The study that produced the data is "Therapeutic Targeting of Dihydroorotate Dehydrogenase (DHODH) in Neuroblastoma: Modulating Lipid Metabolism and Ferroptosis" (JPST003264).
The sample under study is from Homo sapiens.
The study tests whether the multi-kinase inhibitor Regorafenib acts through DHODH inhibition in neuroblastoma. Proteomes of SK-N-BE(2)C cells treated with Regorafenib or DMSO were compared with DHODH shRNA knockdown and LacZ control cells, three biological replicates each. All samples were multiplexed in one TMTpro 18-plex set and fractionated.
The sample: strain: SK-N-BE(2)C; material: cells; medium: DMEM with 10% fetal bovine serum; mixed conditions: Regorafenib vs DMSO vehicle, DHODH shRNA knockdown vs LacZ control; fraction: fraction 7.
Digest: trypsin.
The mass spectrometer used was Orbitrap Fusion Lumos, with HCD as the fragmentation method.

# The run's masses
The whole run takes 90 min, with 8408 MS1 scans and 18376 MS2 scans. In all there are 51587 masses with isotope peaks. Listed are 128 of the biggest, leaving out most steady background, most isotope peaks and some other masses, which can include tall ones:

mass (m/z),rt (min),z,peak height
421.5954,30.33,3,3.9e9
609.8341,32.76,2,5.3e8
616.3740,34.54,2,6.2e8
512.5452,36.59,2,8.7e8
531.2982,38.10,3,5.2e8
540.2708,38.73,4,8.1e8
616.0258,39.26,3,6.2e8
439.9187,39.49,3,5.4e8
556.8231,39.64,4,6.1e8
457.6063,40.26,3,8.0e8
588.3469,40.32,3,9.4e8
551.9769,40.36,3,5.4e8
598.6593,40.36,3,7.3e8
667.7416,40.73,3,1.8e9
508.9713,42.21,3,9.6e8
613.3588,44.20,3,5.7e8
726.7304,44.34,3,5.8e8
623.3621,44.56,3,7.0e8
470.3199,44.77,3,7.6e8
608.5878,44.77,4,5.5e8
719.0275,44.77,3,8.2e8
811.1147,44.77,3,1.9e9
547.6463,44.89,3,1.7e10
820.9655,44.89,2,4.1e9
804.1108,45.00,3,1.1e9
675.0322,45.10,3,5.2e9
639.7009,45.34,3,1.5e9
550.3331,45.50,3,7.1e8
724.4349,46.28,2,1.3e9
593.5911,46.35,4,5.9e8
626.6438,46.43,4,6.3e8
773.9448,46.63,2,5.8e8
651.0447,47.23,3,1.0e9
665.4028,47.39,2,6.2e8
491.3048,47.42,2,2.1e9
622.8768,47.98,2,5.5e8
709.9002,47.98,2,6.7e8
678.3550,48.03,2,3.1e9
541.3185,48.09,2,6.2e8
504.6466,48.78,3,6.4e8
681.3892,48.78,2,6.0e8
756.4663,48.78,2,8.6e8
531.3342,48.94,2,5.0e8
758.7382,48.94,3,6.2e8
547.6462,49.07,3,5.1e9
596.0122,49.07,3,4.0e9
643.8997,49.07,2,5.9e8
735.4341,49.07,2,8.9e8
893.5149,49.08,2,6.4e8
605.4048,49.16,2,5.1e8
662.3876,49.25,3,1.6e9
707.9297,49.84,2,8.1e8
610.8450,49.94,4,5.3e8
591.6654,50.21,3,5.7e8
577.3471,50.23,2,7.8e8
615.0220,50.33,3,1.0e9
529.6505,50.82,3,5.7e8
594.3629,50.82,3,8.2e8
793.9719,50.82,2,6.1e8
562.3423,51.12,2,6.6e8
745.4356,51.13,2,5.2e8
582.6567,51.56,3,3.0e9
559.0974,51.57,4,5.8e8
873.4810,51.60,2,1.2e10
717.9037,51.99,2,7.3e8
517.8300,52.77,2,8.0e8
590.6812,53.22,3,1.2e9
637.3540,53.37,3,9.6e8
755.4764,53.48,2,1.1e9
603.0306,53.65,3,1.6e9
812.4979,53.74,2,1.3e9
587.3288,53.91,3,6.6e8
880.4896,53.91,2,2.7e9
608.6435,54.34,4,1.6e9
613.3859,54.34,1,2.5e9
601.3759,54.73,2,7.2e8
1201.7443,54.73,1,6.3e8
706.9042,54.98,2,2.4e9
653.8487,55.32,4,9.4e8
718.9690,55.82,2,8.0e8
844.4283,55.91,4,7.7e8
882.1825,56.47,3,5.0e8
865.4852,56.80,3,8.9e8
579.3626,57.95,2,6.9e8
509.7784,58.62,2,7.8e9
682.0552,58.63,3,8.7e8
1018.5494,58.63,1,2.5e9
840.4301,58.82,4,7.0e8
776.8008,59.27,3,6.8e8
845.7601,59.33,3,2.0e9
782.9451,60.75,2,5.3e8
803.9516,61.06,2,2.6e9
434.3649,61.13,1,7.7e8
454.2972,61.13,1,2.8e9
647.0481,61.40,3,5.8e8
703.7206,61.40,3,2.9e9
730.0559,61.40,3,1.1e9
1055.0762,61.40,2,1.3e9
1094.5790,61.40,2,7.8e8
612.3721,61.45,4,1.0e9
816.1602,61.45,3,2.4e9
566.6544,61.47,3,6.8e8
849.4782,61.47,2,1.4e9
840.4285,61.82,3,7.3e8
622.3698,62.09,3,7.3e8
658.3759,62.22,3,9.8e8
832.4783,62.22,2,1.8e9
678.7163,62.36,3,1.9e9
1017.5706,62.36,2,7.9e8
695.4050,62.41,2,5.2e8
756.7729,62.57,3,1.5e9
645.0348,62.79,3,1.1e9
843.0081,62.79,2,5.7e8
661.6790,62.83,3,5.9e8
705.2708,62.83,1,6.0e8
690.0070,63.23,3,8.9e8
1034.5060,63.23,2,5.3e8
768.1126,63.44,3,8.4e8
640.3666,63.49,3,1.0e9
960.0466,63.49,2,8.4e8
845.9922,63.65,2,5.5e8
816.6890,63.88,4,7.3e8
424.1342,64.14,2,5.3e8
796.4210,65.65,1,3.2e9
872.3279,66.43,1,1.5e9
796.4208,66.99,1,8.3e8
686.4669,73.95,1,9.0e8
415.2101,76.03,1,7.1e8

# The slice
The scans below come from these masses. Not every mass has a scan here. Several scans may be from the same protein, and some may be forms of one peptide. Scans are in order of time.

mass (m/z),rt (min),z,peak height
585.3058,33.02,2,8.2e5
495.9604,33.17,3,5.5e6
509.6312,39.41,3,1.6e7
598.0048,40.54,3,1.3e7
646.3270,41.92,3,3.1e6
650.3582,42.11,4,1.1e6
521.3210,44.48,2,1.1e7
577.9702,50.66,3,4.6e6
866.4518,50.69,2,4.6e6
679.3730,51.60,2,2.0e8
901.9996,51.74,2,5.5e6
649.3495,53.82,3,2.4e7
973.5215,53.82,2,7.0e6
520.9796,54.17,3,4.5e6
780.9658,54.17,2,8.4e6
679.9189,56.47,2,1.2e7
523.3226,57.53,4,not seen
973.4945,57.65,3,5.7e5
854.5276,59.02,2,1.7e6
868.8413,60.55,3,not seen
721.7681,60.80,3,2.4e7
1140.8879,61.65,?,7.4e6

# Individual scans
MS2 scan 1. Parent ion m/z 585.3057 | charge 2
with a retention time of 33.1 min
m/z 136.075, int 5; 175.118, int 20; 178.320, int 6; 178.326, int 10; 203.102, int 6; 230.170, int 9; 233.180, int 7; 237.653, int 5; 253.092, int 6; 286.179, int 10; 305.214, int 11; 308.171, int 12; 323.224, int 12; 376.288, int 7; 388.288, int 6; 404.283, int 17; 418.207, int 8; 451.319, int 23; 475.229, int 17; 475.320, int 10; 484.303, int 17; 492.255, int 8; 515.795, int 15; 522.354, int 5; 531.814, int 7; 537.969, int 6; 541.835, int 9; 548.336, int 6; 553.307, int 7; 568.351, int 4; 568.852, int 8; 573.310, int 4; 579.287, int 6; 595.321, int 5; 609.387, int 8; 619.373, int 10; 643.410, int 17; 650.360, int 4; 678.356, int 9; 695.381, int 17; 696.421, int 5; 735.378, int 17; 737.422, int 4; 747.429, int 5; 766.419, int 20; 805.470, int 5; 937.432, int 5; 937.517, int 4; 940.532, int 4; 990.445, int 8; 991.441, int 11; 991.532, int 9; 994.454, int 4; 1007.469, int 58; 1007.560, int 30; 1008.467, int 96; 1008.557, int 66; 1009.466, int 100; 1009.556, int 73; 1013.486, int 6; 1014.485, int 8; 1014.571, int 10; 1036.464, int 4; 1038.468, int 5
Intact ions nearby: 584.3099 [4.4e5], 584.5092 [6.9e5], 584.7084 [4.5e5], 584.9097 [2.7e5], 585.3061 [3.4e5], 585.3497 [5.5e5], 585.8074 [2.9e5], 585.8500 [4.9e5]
Annotated peaks:
| m/z | ion |
|---|---|
| 175.118 | y1 |
| 735.378 | b4 |
| 475.229 | y4-NH3 |
| 305.214 | cleaved tag |
| 678.356 | b3 |
| 418.207 | y3-NH3 |
| 492.255 | y4 |
| 579.287 | b2 |
| 136.075 | immonium Y |
| 650.360 | a3 |
Top candidate: [TMTpro]-NC[Carbamidomethyl]VGPYR, probability 0.40

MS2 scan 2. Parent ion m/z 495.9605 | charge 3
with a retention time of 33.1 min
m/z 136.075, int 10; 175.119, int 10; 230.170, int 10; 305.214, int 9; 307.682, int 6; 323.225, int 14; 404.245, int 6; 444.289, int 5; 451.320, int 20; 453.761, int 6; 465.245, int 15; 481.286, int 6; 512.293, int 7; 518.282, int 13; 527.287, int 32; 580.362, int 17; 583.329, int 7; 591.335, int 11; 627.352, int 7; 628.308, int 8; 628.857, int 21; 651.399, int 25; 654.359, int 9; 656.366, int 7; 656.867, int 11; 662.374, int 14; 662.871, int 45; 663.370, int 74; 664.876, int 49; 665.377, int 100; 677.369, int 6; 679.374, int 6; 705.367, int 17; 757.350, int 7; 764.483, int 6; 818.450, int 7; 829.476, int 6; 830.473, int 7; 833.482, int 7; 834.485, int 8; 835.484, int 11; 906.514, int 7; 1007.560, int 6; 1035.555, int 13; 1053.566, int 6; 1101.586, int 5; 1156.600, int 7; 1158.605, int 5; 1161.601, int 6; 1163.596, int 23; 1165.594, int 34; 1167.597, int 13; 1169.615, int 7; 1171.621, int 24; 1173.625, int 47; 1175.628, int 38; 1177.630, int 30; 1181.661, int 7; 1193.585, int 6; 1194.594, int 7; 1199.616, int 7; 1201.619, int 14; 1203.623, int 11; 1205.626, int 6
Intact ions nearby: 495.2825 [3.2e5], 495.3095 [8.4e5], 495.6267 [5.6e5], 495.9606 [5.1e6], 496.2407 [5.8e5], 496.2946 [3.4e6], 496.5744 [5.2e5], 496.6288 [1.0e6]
Annotated peaks:
| m/z | ion |
|---|---|
| 651.399 | y3 |
| 451.320 | y1 |
| 580.362 | y2 |
| 705.367 | b3-NH3 |
| 1035.555 | b6 |
| 518.282 | b6(2+) |
| 835.484 | b4 |
| 305.214 | cleaved tag |
| 906.514 | b5 |
| 818.450 | b4-NH3 |
| 764.483 | y4 |
| 1007.560 | y6-H2O |
| 453.761 | b5(2+) |
Top candidate: [TMTpro]-RC[Carbamidomethyl]TLAEK[TMTpro], probability 0.55

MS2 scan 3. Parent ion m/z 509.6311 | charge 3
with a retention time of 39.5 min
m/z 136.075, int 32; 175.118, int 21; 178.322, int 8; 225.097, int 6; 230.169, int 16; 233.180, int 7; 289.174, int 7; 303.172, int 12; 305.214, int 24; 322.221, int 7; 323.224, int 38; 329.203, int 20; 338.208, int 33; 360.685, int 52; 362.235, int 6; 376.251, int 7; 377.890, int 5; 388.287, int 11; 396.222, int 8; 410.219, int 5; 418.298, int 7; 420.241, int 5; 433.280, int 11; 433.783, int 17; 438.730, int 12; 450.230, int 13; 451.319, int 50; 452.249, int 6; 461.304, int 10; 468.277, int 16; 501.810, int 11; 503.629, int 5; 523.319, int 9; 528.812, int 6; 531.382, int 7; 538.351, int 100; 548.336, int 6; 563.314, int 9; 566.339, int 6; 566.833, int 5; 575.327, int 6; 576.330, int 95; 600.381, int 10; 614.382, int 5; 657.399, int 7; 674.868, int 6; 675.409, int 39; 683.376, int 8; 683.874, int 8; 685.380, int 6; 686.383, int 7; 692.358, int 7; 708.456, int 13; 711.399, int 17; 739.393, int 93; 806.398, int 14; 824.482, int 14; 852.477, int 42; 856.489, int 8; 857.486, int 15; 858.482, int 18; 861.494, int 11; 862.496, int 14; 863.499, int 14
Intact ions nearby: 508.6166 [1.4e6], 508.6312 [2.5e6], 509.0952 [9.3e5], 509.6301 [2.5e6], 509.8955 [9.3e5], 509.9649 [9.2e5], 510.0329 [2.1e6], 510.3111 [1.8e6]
Annotated peaks:
| m/z | ion |
|---|---|
| 538.351 | y2 |
| 576.330 | b3 |
| 739.393 | b4 |
| 451.319 | y1 |
| 852.477 | b5 |
| 675.409 | y3 |
| 338.208 | y3(2+) |
| 136.075 | immonium Y |
| 305.214 | cleaved tag |
| 329.203 | y3-H2O(2+) |
| 711.399 | a4 |
| 824.482 | a5 |
| 461.304 | b2 |
| 657.399 | y3-H2O |
| 362.235 | b1 |
| 225.097 | internal HS |
| 548.336 | a3 |
| 503.629 | prec-H2O(3+) |
Top candidate: [TMTpro]-GVDYIHSK[TMTpro], probability 0.99

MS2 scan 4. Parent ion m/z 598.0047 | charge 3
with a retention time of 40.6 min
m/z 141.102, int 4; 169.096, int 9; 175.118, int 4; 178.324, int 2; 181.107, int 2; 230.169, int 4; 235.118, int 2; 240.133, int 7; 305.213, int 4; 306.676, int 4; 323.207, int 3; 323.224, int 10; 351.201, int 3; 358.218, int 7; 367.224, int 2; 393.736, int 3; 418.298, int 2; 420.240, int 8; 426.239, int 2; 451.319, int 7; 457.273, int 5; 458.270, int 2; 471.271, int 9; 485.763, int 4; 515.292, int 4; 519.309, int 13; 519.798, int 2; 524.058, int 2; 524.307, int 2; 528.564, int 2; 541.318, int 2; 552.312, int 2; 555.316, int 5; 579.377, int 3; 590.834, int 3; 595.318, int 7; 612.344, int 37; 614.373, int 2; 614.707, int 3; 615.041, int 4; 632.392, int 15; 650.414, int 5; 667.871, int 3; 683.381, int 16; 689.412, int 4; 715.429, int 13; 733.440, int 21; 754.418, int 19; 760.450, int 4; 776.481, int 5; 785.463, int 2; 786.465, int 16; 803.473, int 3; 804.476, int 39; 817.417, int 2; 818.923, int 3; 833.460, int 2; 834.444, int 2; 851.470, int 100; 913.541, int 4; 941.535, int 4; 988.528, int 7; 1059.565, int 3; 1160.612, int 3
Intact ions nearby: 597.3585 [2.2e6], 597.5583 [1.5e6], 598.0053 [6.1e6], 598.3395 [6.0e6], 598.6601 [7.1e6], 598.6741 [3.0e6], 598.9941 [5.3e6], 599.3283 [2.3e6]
Annotated peaks:
| m/z | ion |
|---|---|
| 851.470 | y9 |
| 804.476 | b5 |
| 612.344 | y6 |
| 733.440 | b4 |
| 754.418 | y8 |
| 786.465 | b5-H2O |
| 683.381 | y7 |
| 632.392 | b3 |
| 519.309 | b2 |
| 715.429 | b4-H2O |
| 169.096 | internal PA |
| 471.271 | b6(2+) |
| 420.240 | b1 |
| 240.133 | internal PAA |
| 595.318 | y6-NH3 |
| 988.528 | y10 |
| 776.481 | a5 |
| 555.316 | b8(2+) |
| 941.535 | b6 |
| 485.763 | y10-H2O(2+) |
| 913.541 | a6 |
| 515.292 | y5 |
| 175.118 | y1 |
| 141.102 | internal PA-CO |
| 306.676 | y6(2+) |
| 305.213 | cleaved tag |
| 1160.612 | y12 |
| 1059.565 | y11 |
| 590.834 | b9(2+) |
| 667.871 | b11(2+) |
| 351.201 | internal PGPV |
| 235.118 | internal HP |
| 519.798 | b7(2+) |
| 834.444 | y9-NH3 |
| 426.239 | y9(2+) |
| 833.460 | y9-H2O |
| 458.270 | y4 |
Top candidate: [TMTpro]-DVLTAHPAAPGPVSR, probability 0.99

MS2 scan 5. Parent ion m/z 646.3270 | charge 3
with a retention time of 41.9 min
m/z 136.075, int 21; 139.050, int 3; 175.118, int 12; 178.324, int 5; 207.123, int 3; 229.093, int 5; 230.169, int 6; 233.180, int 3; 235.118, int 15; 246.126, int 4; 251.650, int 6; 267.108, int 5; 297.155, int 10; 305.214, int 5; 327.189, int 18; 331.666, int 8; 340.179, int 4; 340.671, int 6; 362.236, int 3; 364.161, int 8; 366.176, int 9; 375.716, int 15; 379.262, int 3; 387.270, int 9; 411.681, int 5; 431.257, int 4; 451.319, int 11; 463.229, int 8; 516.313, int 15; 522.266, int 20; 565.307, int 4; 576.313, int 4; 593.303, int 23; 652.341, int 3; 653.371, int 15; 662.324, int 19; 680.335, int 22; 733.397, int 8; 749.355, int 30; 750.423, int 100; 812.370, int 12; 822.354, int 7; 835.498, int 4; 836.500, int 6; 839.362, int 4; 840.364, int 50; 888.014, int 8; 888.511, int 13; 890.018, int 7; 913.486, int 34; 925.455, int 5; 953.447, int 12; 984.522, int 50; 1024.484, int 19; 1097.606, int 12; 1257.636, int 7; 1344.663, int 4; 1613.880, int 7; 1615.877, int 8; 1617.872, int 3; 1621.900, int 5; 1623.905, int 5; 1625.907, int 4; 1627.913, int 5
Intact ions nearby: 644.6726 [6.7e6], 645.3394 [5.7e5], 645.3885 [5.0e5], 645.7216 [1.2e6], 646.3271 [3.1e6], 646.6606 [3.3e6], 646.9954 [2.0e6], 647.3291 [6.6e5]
Annotated peaks:
| m/z | ion |
|---|---|
| 750.423 | y6 |
| 840.364 | b5 |
| 984.522 | y8 |
| 913.486 | y7 |
| 593.303 | b3 |
| 680.335 | b4 |
| 136.075 | immonium Y |
| 522.266 | b2 |
| 662.324 | b4-H2O |
| 1024.484 | b7 |
| 327.189 | y5(2+) |
| 235.118 | internal PH |
| 653.371 | y5 |
| 375.716 | y6(2+) |
| 516.313 | y4 |
| 1097.606 | y9 |
| 812.370 | a5 |
| 175.118 | y1 |
| 953.447 | b6 |
| 366.176 | internal HEV |
| 387.270 | y3 |
| 463.229 | internal PHEV |
| 733.397 | y6-NH3 |
| 364.161 | internal PHE |
| 1257.636 | y10 |
| 822.354 | b5-H2O |
| 305.214 | cleaved tag |
| 267.108 | internal HE |
| 925.455 | a6 |
| 1344.663 | y11 |
| 576.313 | internal PHEVI |
| 565.307 | a3 |
| 652.341 | a4 |
| 362.236 | b1 |
| 207.123 | internal PH-CO |
Top candidate: [TMTpro]-GC[Carbamidomethyl]ASC[Carbamidomethyl]IAYPHEVIR, probability 0.99

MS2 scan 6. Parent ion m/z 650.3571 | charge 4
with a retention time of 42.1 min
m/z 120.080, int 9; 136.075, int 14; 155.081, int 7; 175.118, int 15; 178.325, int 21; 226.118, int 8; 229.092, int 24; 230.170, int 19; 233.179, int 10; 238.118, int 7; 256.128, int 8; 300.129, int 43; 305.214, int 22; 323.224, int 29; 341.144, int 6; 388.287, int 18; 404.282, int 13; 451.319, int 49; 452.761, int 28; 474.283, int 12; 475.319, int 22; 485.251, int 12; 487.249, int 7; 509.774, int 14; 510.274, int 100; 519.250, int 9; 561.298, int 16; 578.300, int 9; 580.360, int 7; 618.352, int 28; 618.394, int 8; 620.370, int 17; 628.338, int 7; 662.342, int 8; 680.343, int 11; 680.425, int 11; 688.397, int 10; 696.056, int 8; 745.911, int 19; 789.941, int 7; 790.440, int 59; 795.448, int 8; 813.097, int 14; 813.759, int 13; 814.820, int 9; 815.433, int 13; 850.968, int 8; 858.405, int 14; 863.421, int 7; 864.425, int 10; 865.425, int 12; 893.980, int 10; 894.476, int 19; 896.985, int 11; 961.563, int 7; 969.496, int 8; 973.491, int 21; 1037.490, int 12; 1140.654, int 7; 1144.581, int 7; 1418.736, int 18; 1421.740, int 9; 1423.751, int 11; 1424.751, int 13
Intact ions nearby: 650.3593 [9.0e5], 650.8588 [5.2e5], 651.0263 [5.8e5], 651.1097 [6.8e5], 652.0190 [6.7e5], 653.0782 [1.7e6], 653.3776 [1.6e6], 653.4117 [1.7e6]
Annotated peaks:
| m/z | ion |
|---|---|
| 510.274 | b6(2+) |
| 790.440 | y11(2+) |
| 452.761 | b5(2+) |
| 305.214 | cleaved tag |
| 620.370 | y8(2+) |
| 561.298 | y5 |
| 175.118 | y1 |
| 680.343 | b9(2+) |
| 120.080 | immonium F |
| 341.144 | internal DPQ |
Top candidate: [TMTpro]-TQRVDDPQDVFK[TMTpro]PTTSR, probability 0.90

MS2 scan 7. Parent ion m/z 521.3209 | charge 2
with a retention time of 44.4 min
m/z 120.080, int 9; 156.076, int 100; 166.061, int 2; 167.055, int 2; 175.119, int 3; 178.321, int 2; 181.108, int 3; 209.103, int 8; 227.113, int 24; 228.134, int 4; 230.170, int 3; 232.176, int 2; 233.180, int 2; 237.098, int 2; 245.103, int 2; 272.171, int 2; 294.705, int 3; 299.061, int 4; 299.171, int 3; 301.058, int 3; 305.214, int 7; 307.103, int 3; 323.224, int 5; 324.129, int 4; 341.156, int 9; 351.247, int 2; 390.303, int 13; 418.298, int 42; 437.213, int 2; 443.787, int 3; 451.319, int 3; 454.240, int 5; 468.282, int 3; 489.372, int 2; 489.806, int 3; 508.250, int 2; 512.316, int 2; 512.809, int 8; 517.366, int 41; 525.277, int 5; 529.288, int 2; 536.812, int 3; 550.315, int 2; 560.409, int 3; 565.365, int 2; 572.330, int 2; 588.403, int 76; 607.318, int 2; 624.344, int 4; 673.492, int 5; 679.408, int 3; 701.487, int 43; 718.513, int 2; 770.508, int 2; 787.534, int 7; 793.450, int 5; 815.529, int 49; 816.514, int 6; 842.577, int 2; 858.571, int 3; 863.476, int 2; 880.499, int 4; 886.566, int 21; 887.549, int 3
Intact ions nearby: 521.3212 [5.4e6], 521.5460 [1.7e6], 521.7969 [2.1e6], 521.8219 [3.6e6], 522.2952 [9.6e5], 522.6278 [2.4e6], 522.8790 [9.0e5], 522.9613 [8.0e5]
Annotated peaks: no assignments
Top candidate: unassigned

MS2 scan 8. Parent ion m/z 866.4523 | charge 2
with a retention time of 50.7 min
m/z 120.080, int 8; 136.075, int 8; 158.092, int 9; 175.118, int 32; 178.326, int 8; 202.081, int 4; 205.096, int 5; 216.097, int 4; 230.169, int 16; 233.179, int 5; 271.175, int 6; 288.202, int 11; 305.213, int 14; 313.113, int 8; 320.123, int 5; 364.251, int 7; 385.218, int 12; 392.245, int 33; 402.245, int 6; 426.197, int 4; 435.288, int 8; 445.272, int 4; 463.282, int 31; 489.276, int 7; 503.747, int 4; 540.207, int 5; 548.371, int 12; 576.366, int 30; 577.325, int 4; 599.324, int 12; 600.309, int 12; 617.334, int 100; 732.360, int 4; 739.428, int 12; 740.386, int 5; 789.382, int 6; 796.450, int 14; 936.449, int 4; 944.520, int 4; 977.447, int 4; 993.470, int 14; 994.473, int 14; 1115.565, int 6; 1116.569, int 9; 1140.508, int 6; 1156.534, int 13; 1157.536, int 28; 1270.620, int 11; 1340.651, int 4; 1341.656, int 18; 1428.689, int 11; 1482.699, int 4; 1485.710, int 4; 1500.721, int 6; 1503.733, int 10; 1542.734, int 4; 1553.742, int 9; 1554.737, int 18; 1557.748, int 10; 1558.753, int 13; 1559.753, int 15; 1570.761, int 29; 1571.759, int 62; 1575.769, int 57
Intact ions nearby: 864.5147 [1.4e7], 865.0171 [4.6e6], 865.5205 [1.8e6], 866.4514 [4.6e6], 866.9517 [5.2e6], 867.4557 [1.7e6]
Annotated peaks:
| m/z | ion |
|---|---|
| 617.334 | y5 |
| 392.245 | b1 |
| 175.118 | y1 |
| 463.282 | b2 |
| 576.366 | b3 |
| 796.450 | b5 |
| 305.213 | cleaved tag |
| 994.473 | y9 isotope |
| 993.470 | y9 |
| 1156.534 | y10 |
| 739.428 | b4 |
| 385.218 | y3-NH3 |
| 548.371 | a3 |
| 600.309 | y5-NH3 |
| 599.324 | y5-H2O |
| 288.202 | y2 |
| 158.092 | y1-NH3 |
| 136.075 | immonium Y |
| 120.080 | immonium F |
| 435.288 | a2 |
| 489.276 | y4 |
| 364.251 | a1 |
| 271.175 | y2-NH3 |
| 1115.565 | b8 |
| 789.382 | y7 |
| 402.245 | y3 |
| 205.096 | internal GF |
| 320.123 | internal FGD |
| 936.449 | y8 |
| 216.097 | internal QS |
| 1340.651 | y12 |
| 445.272 | b2-H2O |
| 732.360 | y6 |
| 202.081 | internal SN |
Top candidate: [TMTpro]-SAIYGFGDQSNLR, probability 0.99

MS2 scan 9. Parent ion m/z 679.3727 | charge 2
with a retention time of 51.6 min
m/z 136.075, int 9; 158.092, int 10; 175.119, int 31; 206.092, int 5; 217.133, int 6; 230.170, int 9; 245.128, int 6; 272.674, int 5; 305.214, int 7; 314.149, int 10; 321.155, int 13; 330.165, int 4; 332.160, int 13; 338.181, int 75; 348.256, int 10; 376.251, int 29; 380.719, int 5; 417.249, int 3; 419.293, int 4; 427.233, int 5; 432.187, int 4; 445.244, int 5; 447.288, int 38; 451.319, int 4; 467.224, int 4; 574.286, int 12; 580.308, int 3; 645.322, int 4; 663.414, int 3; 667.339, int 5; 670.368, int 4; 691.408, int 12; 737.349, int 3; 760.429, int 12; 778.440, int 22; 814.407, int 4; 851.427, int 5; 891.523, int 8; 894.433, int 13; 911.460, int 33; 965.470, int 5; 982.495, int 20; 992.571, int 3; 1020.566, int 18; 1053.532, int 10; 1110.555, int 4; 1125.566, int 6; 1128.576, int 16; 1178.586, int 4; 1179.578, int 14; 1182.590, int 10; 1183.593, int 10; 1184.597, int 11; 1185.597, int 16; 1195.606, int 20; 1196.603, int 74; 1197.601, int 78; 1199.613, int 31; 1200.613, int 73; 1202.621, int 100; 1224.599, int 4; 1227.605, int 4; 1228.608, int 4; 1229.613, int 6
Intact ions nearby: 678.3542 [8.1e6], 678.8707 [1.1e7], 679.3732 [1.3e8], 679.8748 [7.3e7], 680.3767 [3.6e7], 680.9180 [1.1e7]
Annotated peaks:
| m/z | ion |
|---|---|
| 338.181 | y2 |
| 447.288 | b2 |
| 911.460 | y7 |
| 175.119 | y1 |
| 376.251 | b1 |
| 778.440 | b5 |
| 982.495 | y8 |
| 1020.566 | b7 |
| 332.160 | internal PFS |
| 321.155 | y2-NH3 |
| 894.433 | y7-NH3 |
| 760.429 | b5-H2O |
| 574.286 | internal PFSLE |
| 691.408 | b4 |
| 314.149 | internal PFS-H2O |
| 348.256 | a1 |
| 158.092 | y1-NH3 |
| 136.075 | immonium Y |
| 891.523 | b6 |
| 305.214 | cleaved tag |
| 965.470 | y8-NH3 |
| 667.339 | y5 |
| 445.244 | internal PFSL |
| 670.368 | prec-H2O(2+) |
| 467.224 | y3 |
| 419.293 | a2 |
| 814.407 | y6 |
| 330.165 | internal SLE |
| 737.349 | internal PFSLEY |
| 580.308 | y4 |
| 992.571 | a7 |
| 663.414 | a4 |
Top candidate: [TMTpro]-AAPFSLEYR, probability 0.99

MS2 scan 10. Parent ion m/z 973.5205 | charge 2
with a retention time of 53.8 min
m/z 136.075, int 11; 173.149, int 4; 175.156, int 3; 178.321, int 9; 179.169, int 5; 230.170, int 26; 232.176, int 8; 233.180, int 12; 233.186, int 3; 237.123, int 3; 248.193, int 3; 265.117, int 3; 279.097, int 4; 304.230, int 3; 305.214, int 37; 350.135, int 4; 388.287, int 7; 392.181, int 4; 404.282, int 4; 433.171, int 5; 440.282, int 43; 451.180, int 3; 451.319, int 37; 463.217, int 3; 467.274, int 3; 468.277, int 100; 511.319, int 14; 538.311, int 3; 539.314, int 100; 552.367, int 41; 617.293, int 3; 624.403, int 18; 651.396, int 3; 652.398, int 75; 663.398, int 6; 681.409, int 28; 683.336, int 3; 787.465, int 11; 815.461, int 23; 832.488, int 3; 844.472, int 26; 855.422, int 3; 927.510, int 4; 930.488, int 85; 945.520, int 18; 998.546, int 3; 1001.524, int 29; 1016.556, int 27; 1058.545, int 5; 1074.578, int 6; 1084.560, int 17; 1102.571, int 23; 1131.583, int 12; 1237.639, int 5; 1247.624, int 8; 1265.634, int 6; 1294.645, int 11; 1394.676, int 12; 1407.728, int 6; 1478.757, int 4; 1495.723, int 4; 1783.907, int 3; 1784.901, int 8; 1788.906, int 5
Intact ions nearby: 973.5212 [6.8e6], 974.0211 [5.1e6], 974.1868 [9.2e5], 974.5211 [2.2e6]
Annotated peaks:
| m/z | ion |
|---|---|
| 539.314 | b2 |
| 468.277 | b1 |
| 930.488 | b5 |
| 652.398 | b3 |
| 440.282 | a1 |
| 552.367 | y2 |
| 305.214 | cleaved tag |
| 451.319 | y1 |
| 1001.524 | b6 |
| 681.409 | y3 |
| 1016.556 | y6 |
| 844.472 | y4 |
| 815.461 | b4 |
| 1102.571 | b7 |
| 945.520 | y5 |
| 624.403 | a3 |
| 1084.560 | b7-H2O |
| 511.319 | a2 |
| 1131.583 | y7 |
| 1394.676 | b9 |
| 787.465 | a4 |
| 136.075 | immonium Y |
| 1294.645 | y8 |
| 1247.624 | b8-H2O |
| 1265.634 | b8 |
| 663.398 | y3-H2O |
| 1074.578 | a7 |
| 1407.728 | y9 |
| 1237.639 | a8 |
| 927.510 | y5-H2O |
| 392.181 | internal LYD |
| 1495.723 | b10 |
| 1478.757 | y10 |
| 279.097 | internal YD |
| 350.135 | internal YDA |
| 998.546 | y6-H2O |
| 237.123 | internal TY-CO |
| 463.217 | internal ALYD |
| 265.117 | internal TY |
| 451.180 | internal YDAT |
Top candidate: [TMTpro]-YALYDATYETK[TMTpro], probability 0.99

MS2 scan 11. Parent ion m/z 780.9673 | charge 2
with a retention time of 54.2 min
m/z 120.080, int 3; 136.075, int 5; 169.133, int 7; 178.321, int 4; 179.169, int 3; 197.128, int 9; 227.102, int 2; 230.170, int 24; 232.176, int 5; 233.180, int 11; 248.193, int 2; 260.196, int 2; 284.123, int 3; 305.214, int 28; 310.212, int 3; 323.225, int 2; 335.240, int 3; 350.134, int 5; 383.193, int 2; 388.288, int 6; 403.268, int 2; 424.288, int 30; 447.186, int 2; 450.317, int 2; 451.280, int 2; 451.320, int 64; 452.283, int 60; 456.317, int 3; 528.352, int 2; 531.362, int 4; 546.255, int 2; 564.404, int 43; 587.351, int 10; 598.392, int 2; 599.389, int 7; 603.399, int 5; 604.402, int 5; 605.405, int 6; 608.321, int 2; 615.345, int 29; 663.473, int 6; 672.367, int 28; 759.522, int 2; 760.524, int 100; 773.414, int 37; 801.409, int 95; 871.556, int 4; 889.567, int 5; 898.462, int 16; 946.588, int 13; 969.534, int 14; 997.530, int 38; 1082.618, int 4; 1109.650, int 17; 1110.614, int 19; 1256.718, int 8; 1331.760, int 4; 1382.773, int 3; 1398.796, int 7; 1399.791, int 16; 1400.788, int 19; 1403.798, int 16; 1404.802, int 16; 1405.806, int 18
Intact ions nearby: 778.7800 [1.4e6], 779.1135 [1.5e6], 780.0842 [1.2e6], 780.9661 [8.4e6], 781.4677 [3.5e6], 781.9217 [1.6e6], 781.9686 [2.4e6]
Annotated peaks:
| m/z | ion |
|---|---|
| 760.524 | y4 |
| 801.409 | b4 |
| 451.320 | y1 |
| 452.283 | b1 |
| 564.404 | y2 |
| 997.530 | b6 |
| 773.414 | a4 |
| 424.288 | a1 |
| 615.345 | b2 |
| 672.367 | b3 |
| 305.214 | cleaved tag |
| 1110.614 | b7 |
| 1109.650 | y7 |
| 898.462 | b5 |
| 969.534 | a6 |
| 946.588 | y6 |
| 587.351 | a2 |
| 197.128 | internal PV |
| 169.133 | internal PV-CO |
| 663.473 | y3 |
| 889.567 | y5 |
| 136.075 | immonium Y |
| 350.134 | internal YGE |
| 1082.618 | a7 |
| 871.556 | y5-H2O |
| 284.123 | internal GEP |
| 310.212 | internal PVI |
| 120.080 | immonium F |
| 383.193 | internal GEPV |
| 227.102 | internal EP |
| 447.186 | internal YGEP |
Top candidate: [TMTpro]-FYGEPVIK[TMTpro], probability 0.99

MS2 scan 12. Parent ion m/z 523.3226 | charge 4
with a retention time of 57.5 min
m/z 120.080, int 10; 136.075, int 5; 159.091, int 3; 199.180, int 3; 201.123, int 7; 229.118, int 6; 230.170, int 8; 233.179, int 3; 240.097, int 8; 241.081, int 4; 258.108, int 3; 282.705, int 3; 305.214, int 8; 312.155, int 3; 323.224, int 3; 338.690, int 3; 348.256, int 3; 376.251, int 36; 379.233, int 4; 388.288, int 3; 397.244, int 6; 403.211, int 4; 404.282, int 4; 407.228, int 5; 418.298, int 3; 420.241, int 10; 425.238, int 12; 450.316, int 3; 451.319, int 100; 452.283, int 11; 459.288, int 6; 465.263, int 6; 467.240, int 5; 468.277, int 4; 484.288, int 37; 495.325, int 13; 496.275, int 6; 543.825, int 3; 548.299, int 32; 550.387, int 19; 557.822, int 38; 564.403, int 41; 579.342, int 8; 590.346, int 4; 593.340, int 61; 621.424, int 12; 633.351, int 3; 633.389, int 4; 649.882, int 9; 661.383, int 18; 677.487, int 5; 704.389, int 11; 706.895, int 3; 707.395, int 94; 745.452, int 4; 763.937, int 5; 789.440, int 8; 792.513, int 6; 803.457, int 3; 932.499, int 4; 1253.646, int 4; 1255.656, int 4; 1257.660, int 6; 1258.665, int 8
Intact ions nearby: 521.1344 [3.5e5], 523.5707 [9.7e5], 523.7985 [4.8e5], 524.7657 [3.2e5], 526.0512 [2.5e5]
Annotated peaks:
| m/z | ion |
|---|---|
| 451.319 | y1 |
| 707.395 | b7(2+) |
| 593.340 | b5(2+) |
| 564.403 | y2 |
| 557.822 | b4(2+) |
| 484.288 | b3(2+) |
| 120.080 | immonium F |
| 420.241 | b1 |
| 649.882 | b6(2+) |
| 305.214 | cleaved tag |
| 201.123 | internal ID-CO |
| 792.513 | y4 |
| 229.118 | internal ID |
| 677.487 | y3 |
| 763.937 | b8(2+) |
| 282.705 | y2(2+) |
Top candidate: [TMTpro]-DK[TMTpro]DFAIDIIK[TMTpro], probability 0.99

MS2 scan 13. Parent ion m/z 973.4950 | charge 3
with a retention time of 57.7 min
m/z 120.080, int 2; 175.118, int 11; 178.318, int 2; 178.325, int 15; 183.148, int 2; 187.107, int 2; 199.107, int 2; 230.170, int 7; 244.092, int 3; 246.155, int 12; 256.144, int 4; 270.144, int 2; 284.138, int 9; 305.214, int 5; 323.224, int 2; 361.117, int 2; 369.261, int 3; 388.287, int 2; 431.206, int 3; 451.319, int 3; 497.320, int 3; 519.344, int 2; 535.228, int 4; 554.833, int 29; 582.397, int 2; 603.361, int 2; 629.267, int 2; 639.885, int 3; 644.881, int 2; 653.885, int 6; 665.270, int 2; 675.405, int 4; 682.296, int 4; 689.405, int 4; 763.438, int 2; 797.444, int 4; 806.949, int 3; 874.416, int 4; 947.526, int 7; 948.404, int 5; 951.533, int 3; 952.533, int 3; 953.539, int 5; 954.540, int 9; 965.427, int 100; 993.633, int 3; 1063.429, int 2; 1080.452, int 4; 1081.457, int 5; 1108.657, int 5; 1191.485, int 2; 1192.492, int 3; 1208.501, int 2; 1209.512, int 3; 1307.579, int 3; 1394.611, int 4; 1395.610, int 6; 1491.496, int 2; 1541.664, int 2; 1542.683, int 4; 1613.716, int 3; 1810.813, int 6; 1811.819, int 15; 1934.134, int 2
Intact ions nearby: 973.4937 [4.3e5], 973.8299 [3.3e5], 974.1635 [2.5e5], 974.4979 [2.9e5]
Annotated peaks:
| m/z | ion |
|---|---|
| 965.427 | y7 |
| 554.833 | b5(2+) |
| 246.155 | y2 |
| 175.118 | y1 |
| 284.138 | internal PW |
| 653.885 | b7(2+) |
| 1395.610 | y11 isotope |
| 1810.813 | y15 |
| 1108.657 | b5 |
| 305.214 | cleaved tag |
| 948.404 | y7-NH3 |
| 1081.457 | y8 isotope |
| 797.444 | b10-H2O(2+) |
| 682.296 | y5 |
| 256.144 | internal PW-CO |
| 535.228 | y4 |
| 1394.611 | y11 |
| 689.405 | b8(2+) |
| 1080.452 | y8 |
| 497.320 | b4(2+) |
| 431.206 | internal PWF |
| 1307.579 | y10 |
| 1209.512 | y9 isotope |
| 993.633 | b4 |
| 369.261 | b1(2+) |
| 1192.492 | y9-NH3 isotope |
| 244.092 | internal QD |
| 361.117 | internal C[Carbamidomethyl]EA |
| 1208.501 | y9 |
| 1191.485 | y9-NH3 |
| 120.080 | immonium F |
| 1063.429 | y8-NH3 |
| 270.144 | internal PTA |
| 665.270 | y5-NH3 |
| 644.881 | b7-H2O(2+) |
| 199.107 | internal PT |
| 603.361 | b6(2+) |
| 187.107 | internal SV |
Top candidate: [TMTpro]-K[TMTpro]GAQDPTAFSVQDPWFC[Carbamidomethyl]EAR, probability 0.99

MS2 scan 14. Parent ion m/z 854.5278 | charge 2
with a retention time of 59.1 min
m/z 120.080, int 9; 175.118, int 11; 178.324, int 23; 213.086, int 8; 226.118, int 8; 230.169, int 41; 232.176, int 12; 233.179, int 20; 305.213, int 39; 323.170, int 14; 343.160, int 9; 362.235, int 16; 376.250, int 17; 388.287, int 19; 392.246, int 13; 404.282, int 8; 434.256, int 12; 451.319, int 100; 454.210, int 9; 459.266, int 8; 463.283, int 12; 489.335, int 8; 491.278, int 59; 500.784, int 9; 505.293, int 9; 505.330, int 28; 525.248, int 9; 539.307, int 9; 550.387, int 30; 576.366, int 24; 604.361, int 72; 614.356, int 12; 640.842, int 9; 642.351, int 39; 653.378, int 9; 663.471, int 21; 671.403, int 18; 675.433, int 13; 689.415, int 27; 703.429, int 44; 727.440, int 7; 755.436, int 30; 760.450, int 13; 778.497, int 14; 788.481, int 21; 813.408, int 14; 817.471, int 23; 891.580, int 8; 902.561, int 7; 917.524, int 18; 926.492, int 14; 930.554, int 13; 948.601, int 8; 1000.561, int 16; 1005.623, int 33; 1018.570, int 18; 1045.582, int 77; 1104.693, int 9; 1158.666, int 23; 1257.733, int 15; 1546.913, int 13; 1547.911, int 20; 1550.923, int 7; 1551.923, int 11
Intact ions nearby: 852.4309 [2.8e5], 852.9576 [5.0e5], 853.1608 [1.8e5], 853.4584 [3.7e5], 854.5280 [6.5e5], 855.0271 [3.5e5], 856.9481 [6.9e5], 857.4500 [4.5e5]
Annotated peaks:
| m/z | ion |
|---|---|
| 451.319 | y1 |
| 1045.582 | b8 |
| 604.361 | b3 |
| 491.278 | b2 |
| 703.429 | b4 |
| 305.213 | cleaved tag |
| 1005.623 | y7 |
| 550.387 | y2 |
| 576.366 | a3 |
| 817.471 | b6 |
| 1158.666 | b9 |
| 663.471 | y3 |
| 362.235 | b1 |
| 1257.733 | b10 |
| 778.497 | y4 |
| 675.433 | a4 |
| 760.450 | b5 |
| 930.554 | b7 |
| 463.283 | a2 |
| 1104.693 | y8 |
| 343.160 | internal GGLD |
| 891.580 | y5 |
| 948.601 | y6 |
| 902.561 | a7 |
Top candidate: [TMTpro]-GELVGGLDIVK[TMTpro], probability 0.99
Probable co-eluting peptide: [TMTpro]-SLPSVETLGC[Carbamidomethyl]TSVIC[Carbamidomethyl]SDK[TMTpro] (3+), giving b2 505.330, y3 653.378, b4 689.415, b5 788.481, y4 813.408, b6 917.524, y5 926.492, b7 1018.570

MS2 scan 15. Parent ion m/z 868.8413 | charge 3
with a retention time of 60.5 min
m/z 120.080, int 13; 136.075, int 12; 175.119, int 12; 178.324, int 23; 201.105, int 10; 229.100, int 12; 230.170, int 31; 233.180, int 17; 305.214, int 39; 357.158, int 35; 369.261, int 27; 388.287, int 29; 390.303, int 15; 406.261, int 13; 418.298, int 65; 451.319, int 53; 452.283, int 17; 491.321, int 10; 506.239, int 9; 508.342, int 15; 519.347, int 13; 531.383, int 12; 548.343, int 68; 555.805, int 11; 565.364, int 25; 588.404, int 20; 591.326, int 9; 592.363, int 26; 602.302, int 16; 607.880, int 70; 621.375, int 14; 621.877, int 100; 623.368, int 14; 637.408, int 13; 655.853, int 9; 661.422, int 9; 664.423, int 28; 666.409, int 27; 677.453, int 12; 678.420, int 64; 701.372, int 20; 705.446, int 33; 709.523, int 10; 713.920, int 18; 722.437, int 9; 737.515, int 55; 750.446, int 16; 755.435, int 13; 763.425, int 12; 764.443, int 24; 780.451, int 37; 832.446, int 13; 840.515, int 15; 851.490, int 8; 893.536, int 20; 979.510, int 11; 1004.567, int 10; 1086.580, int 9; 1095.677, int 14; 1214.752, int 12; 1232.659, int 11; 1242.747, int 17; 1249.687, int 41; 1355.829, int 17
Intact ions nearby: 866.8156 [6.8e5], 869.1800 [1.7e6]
Annotated peaks:
| m/z | ion |
|---|---|
| 621.877 | b5(2+) |
| 548.343 | b4(2+) |
| 678.420 | b6(2+) |
| 737.515 | b1 |
| 451.319 | y1 |
| 1249.687 | y8 |
| 305.214 | cleaved tag |
| 780.451 | y4 |
| 357.158 | internal PMQ |
| 369.261 | b1(2+) |
| 666.409 | y3 |
| 565.364 | y2 |
| 893.536 | y5 |
| 1242.747 | b5 |
| 1355.829 | b6 |
| 1095.677 | b4 |
| 120.080 | immonium F |
| 1214.752 | a5 |
| 763.425 | y4-NH3 |
| 229.100 | internal PM |
| 1232.659 | y8-NH3 |
| 491.321 | b3(2+) |
| 1004.567 | y6-NH3 |
| 201.105 | internal PM-CO |
| 709.523 | a1 |
| 506.239 | internal PFNF |
Top candidate: [TMTpro]-K[TMTpro]PFNFLPMQINTNK[TMTpro], probability 0.99

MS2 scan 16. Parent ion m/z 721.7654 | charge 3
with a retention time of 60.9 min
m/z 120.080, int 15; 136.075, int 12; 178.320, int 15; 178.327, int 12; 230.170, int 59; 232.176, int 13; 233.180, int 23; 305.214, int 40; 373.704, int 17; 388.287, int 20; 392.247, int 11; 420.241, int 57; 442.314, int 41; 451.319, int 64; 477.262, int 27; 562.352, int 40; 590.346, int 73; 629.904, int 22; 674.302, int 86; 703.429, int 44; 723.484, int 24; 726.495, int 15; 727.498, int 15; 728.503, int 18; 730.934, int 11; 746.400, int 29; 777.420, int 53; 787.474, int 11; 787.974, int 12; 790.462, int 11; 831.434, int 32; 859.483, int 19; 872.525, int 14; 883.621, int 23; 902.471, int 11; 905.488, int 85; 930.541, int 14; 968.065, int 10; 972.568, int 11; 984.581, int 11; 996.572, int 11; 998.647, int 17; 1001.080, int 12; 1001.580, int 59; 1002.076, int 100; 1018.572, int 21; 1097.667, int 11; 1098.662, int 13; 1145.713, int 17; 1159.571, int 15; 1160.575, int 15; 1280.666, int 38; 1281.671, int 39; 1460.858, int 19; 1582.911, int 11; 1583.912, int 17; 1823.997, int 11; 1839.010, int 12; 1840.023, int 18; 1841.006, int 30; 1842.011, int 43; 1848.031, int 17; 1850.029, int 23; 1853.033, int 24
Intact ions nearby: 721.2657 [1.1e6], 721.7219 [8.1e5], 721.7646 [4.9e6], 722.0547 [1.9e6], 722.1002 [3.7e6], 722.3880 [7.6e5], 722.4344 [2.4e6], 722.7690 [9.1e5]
Annotated peaks:
| m/z | ion |
|---|---|
| 905.488 | b6 |
| 590.346 | b3 |
| 451.319 | y1 |
| 420.241 | b1 |
| 703.429 | b4 |
| 442.314 | y2(2+) |
| 305.214 | cleaved tag |
| 562.352 | a3 |
| 1281.671 | b9 isotope |
| 1280.666 | b9 |
| 477.262 | b2 |
| 883.621 | y2 |
| 629.904 | y5(2+) |
| 1018.572 | b7 |
| 1460.858 | y7 |
| 998.647 | y3 |
| 1145.713 | y4 |
| 120.080 | immonium F |
| 872.525 | y10(2+) |
| 787.974 | y8(2+) isotope |
| 730.934 | y7(2+) |
| 790.462 | b5 |
| 392.247 | a1 |
| 787.474 | y8(2+) |
Top candidate: [TMTpro]-DGIISDIFDK[TMTpro]K[TMTpro], probability 0.99

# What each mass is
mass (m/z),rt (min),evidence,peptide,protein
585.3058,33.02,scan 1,[TMTpro]-NC[Carbamidomethyl]VGPYR (only a guess),"SCCPDH, if the peptide is right"
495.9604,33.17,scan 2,[TMTpro]-RC[Carbamidomethyl]TLAEK[TMTpro] (uncertain),"CFL1, if the peptide is right"
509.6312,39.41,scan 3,[TMTpro]-GVDYIHSK[TMTpro],EIF2AK2
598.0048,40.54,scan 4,[TMTpro]-DVLTAHPAAPGPVSR,SUN1
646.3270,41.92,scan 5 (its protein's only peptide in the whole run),[TMTpro]-GC[Carbamidomethyl]ASC[Carbamidomethyl]IAYPHEVIR,SLC25A33 (rests on one peptide)
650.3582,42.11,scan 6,[TMTpro]-TQRVDDPQDVFK[TMTpro]PTTSR,SUN1
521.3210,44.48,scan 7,unlabelled,-
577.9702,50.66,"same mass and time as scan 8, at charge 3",[TMTpro]-SAIYGFGDQSNLR,SCCPDH
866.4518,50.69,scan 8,[TMTpro]-SAIYGFGDQSNLR,SCCPDH
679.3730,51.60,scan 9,[TMTpro]-AAPFSLEYR,PPA1
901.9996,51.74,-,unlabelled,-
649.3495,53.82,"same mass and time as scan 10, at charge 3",[TMTpro]-YALYDATYETK[TMTpro],CFL1 (or a close relative)
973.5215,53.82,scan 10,[TMTpro]-YALYDATYETK[TMTpro],CFL1 (or a close relative)
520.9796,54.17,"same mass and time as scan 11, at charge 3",[TMTpro]-FYGEPVIK[TMTpro],SCCPDH
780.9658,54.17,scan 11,[TMTpro]-FYGEPVIK[TMTpro],SCCPDH
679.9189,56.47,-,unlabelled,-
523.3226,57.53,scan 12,[TMTpro]-DK[TMTpro]DFAIDIIK[TMTpro],PPA1
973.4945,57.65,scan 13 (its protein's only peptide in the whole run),[TMTpro]-K[TMTpro]GAQDPTAFSVQDPWFC[Carbamidomethyl]EAR,KNOP1 (rests on one peptide)
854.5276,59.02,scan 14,[TMTpro]-GELVGGLDIVK[TMTpro],GLRX3
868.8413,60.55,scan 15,[TMTpro]-K[TMTpro]PFNFLPMQINTNK[TMTpro],PCM1
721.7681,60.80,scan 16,[TMTpro]-DGIISDIFDK[TMTpro]K[TMTpro],EIF2AK2
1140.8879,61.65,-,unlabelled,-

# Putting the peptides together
- Scans 3 and 16: 2 peptides of Interferon-induced, double-stranded RNA-activated protein kinase (EIF2AK2, P19525). These scans cover residues 401-408 and 500-510 of its 551 residues.
- Scans 4 and 6: 2 peptides of SUN domain-containing protein 1 (SUN1, O94901). These scans cover residues 196-210 and 329-345 of its 785 residues.
- Scans 8 and 11: 2 peptides of Saccharopine dehydrogenase-like oxidoreductase (SCCPDH, Q8NBX0). These scans cover residues 104-111 and 199-211 of its 429 residues. Scan 1 may belong here too.
- Scans 9 and 12: 2 peptides of Inorganic pyrophosphatase (PPA1, Q15181). These scans cover residues 10-18 and 212-221 of its 289 residues.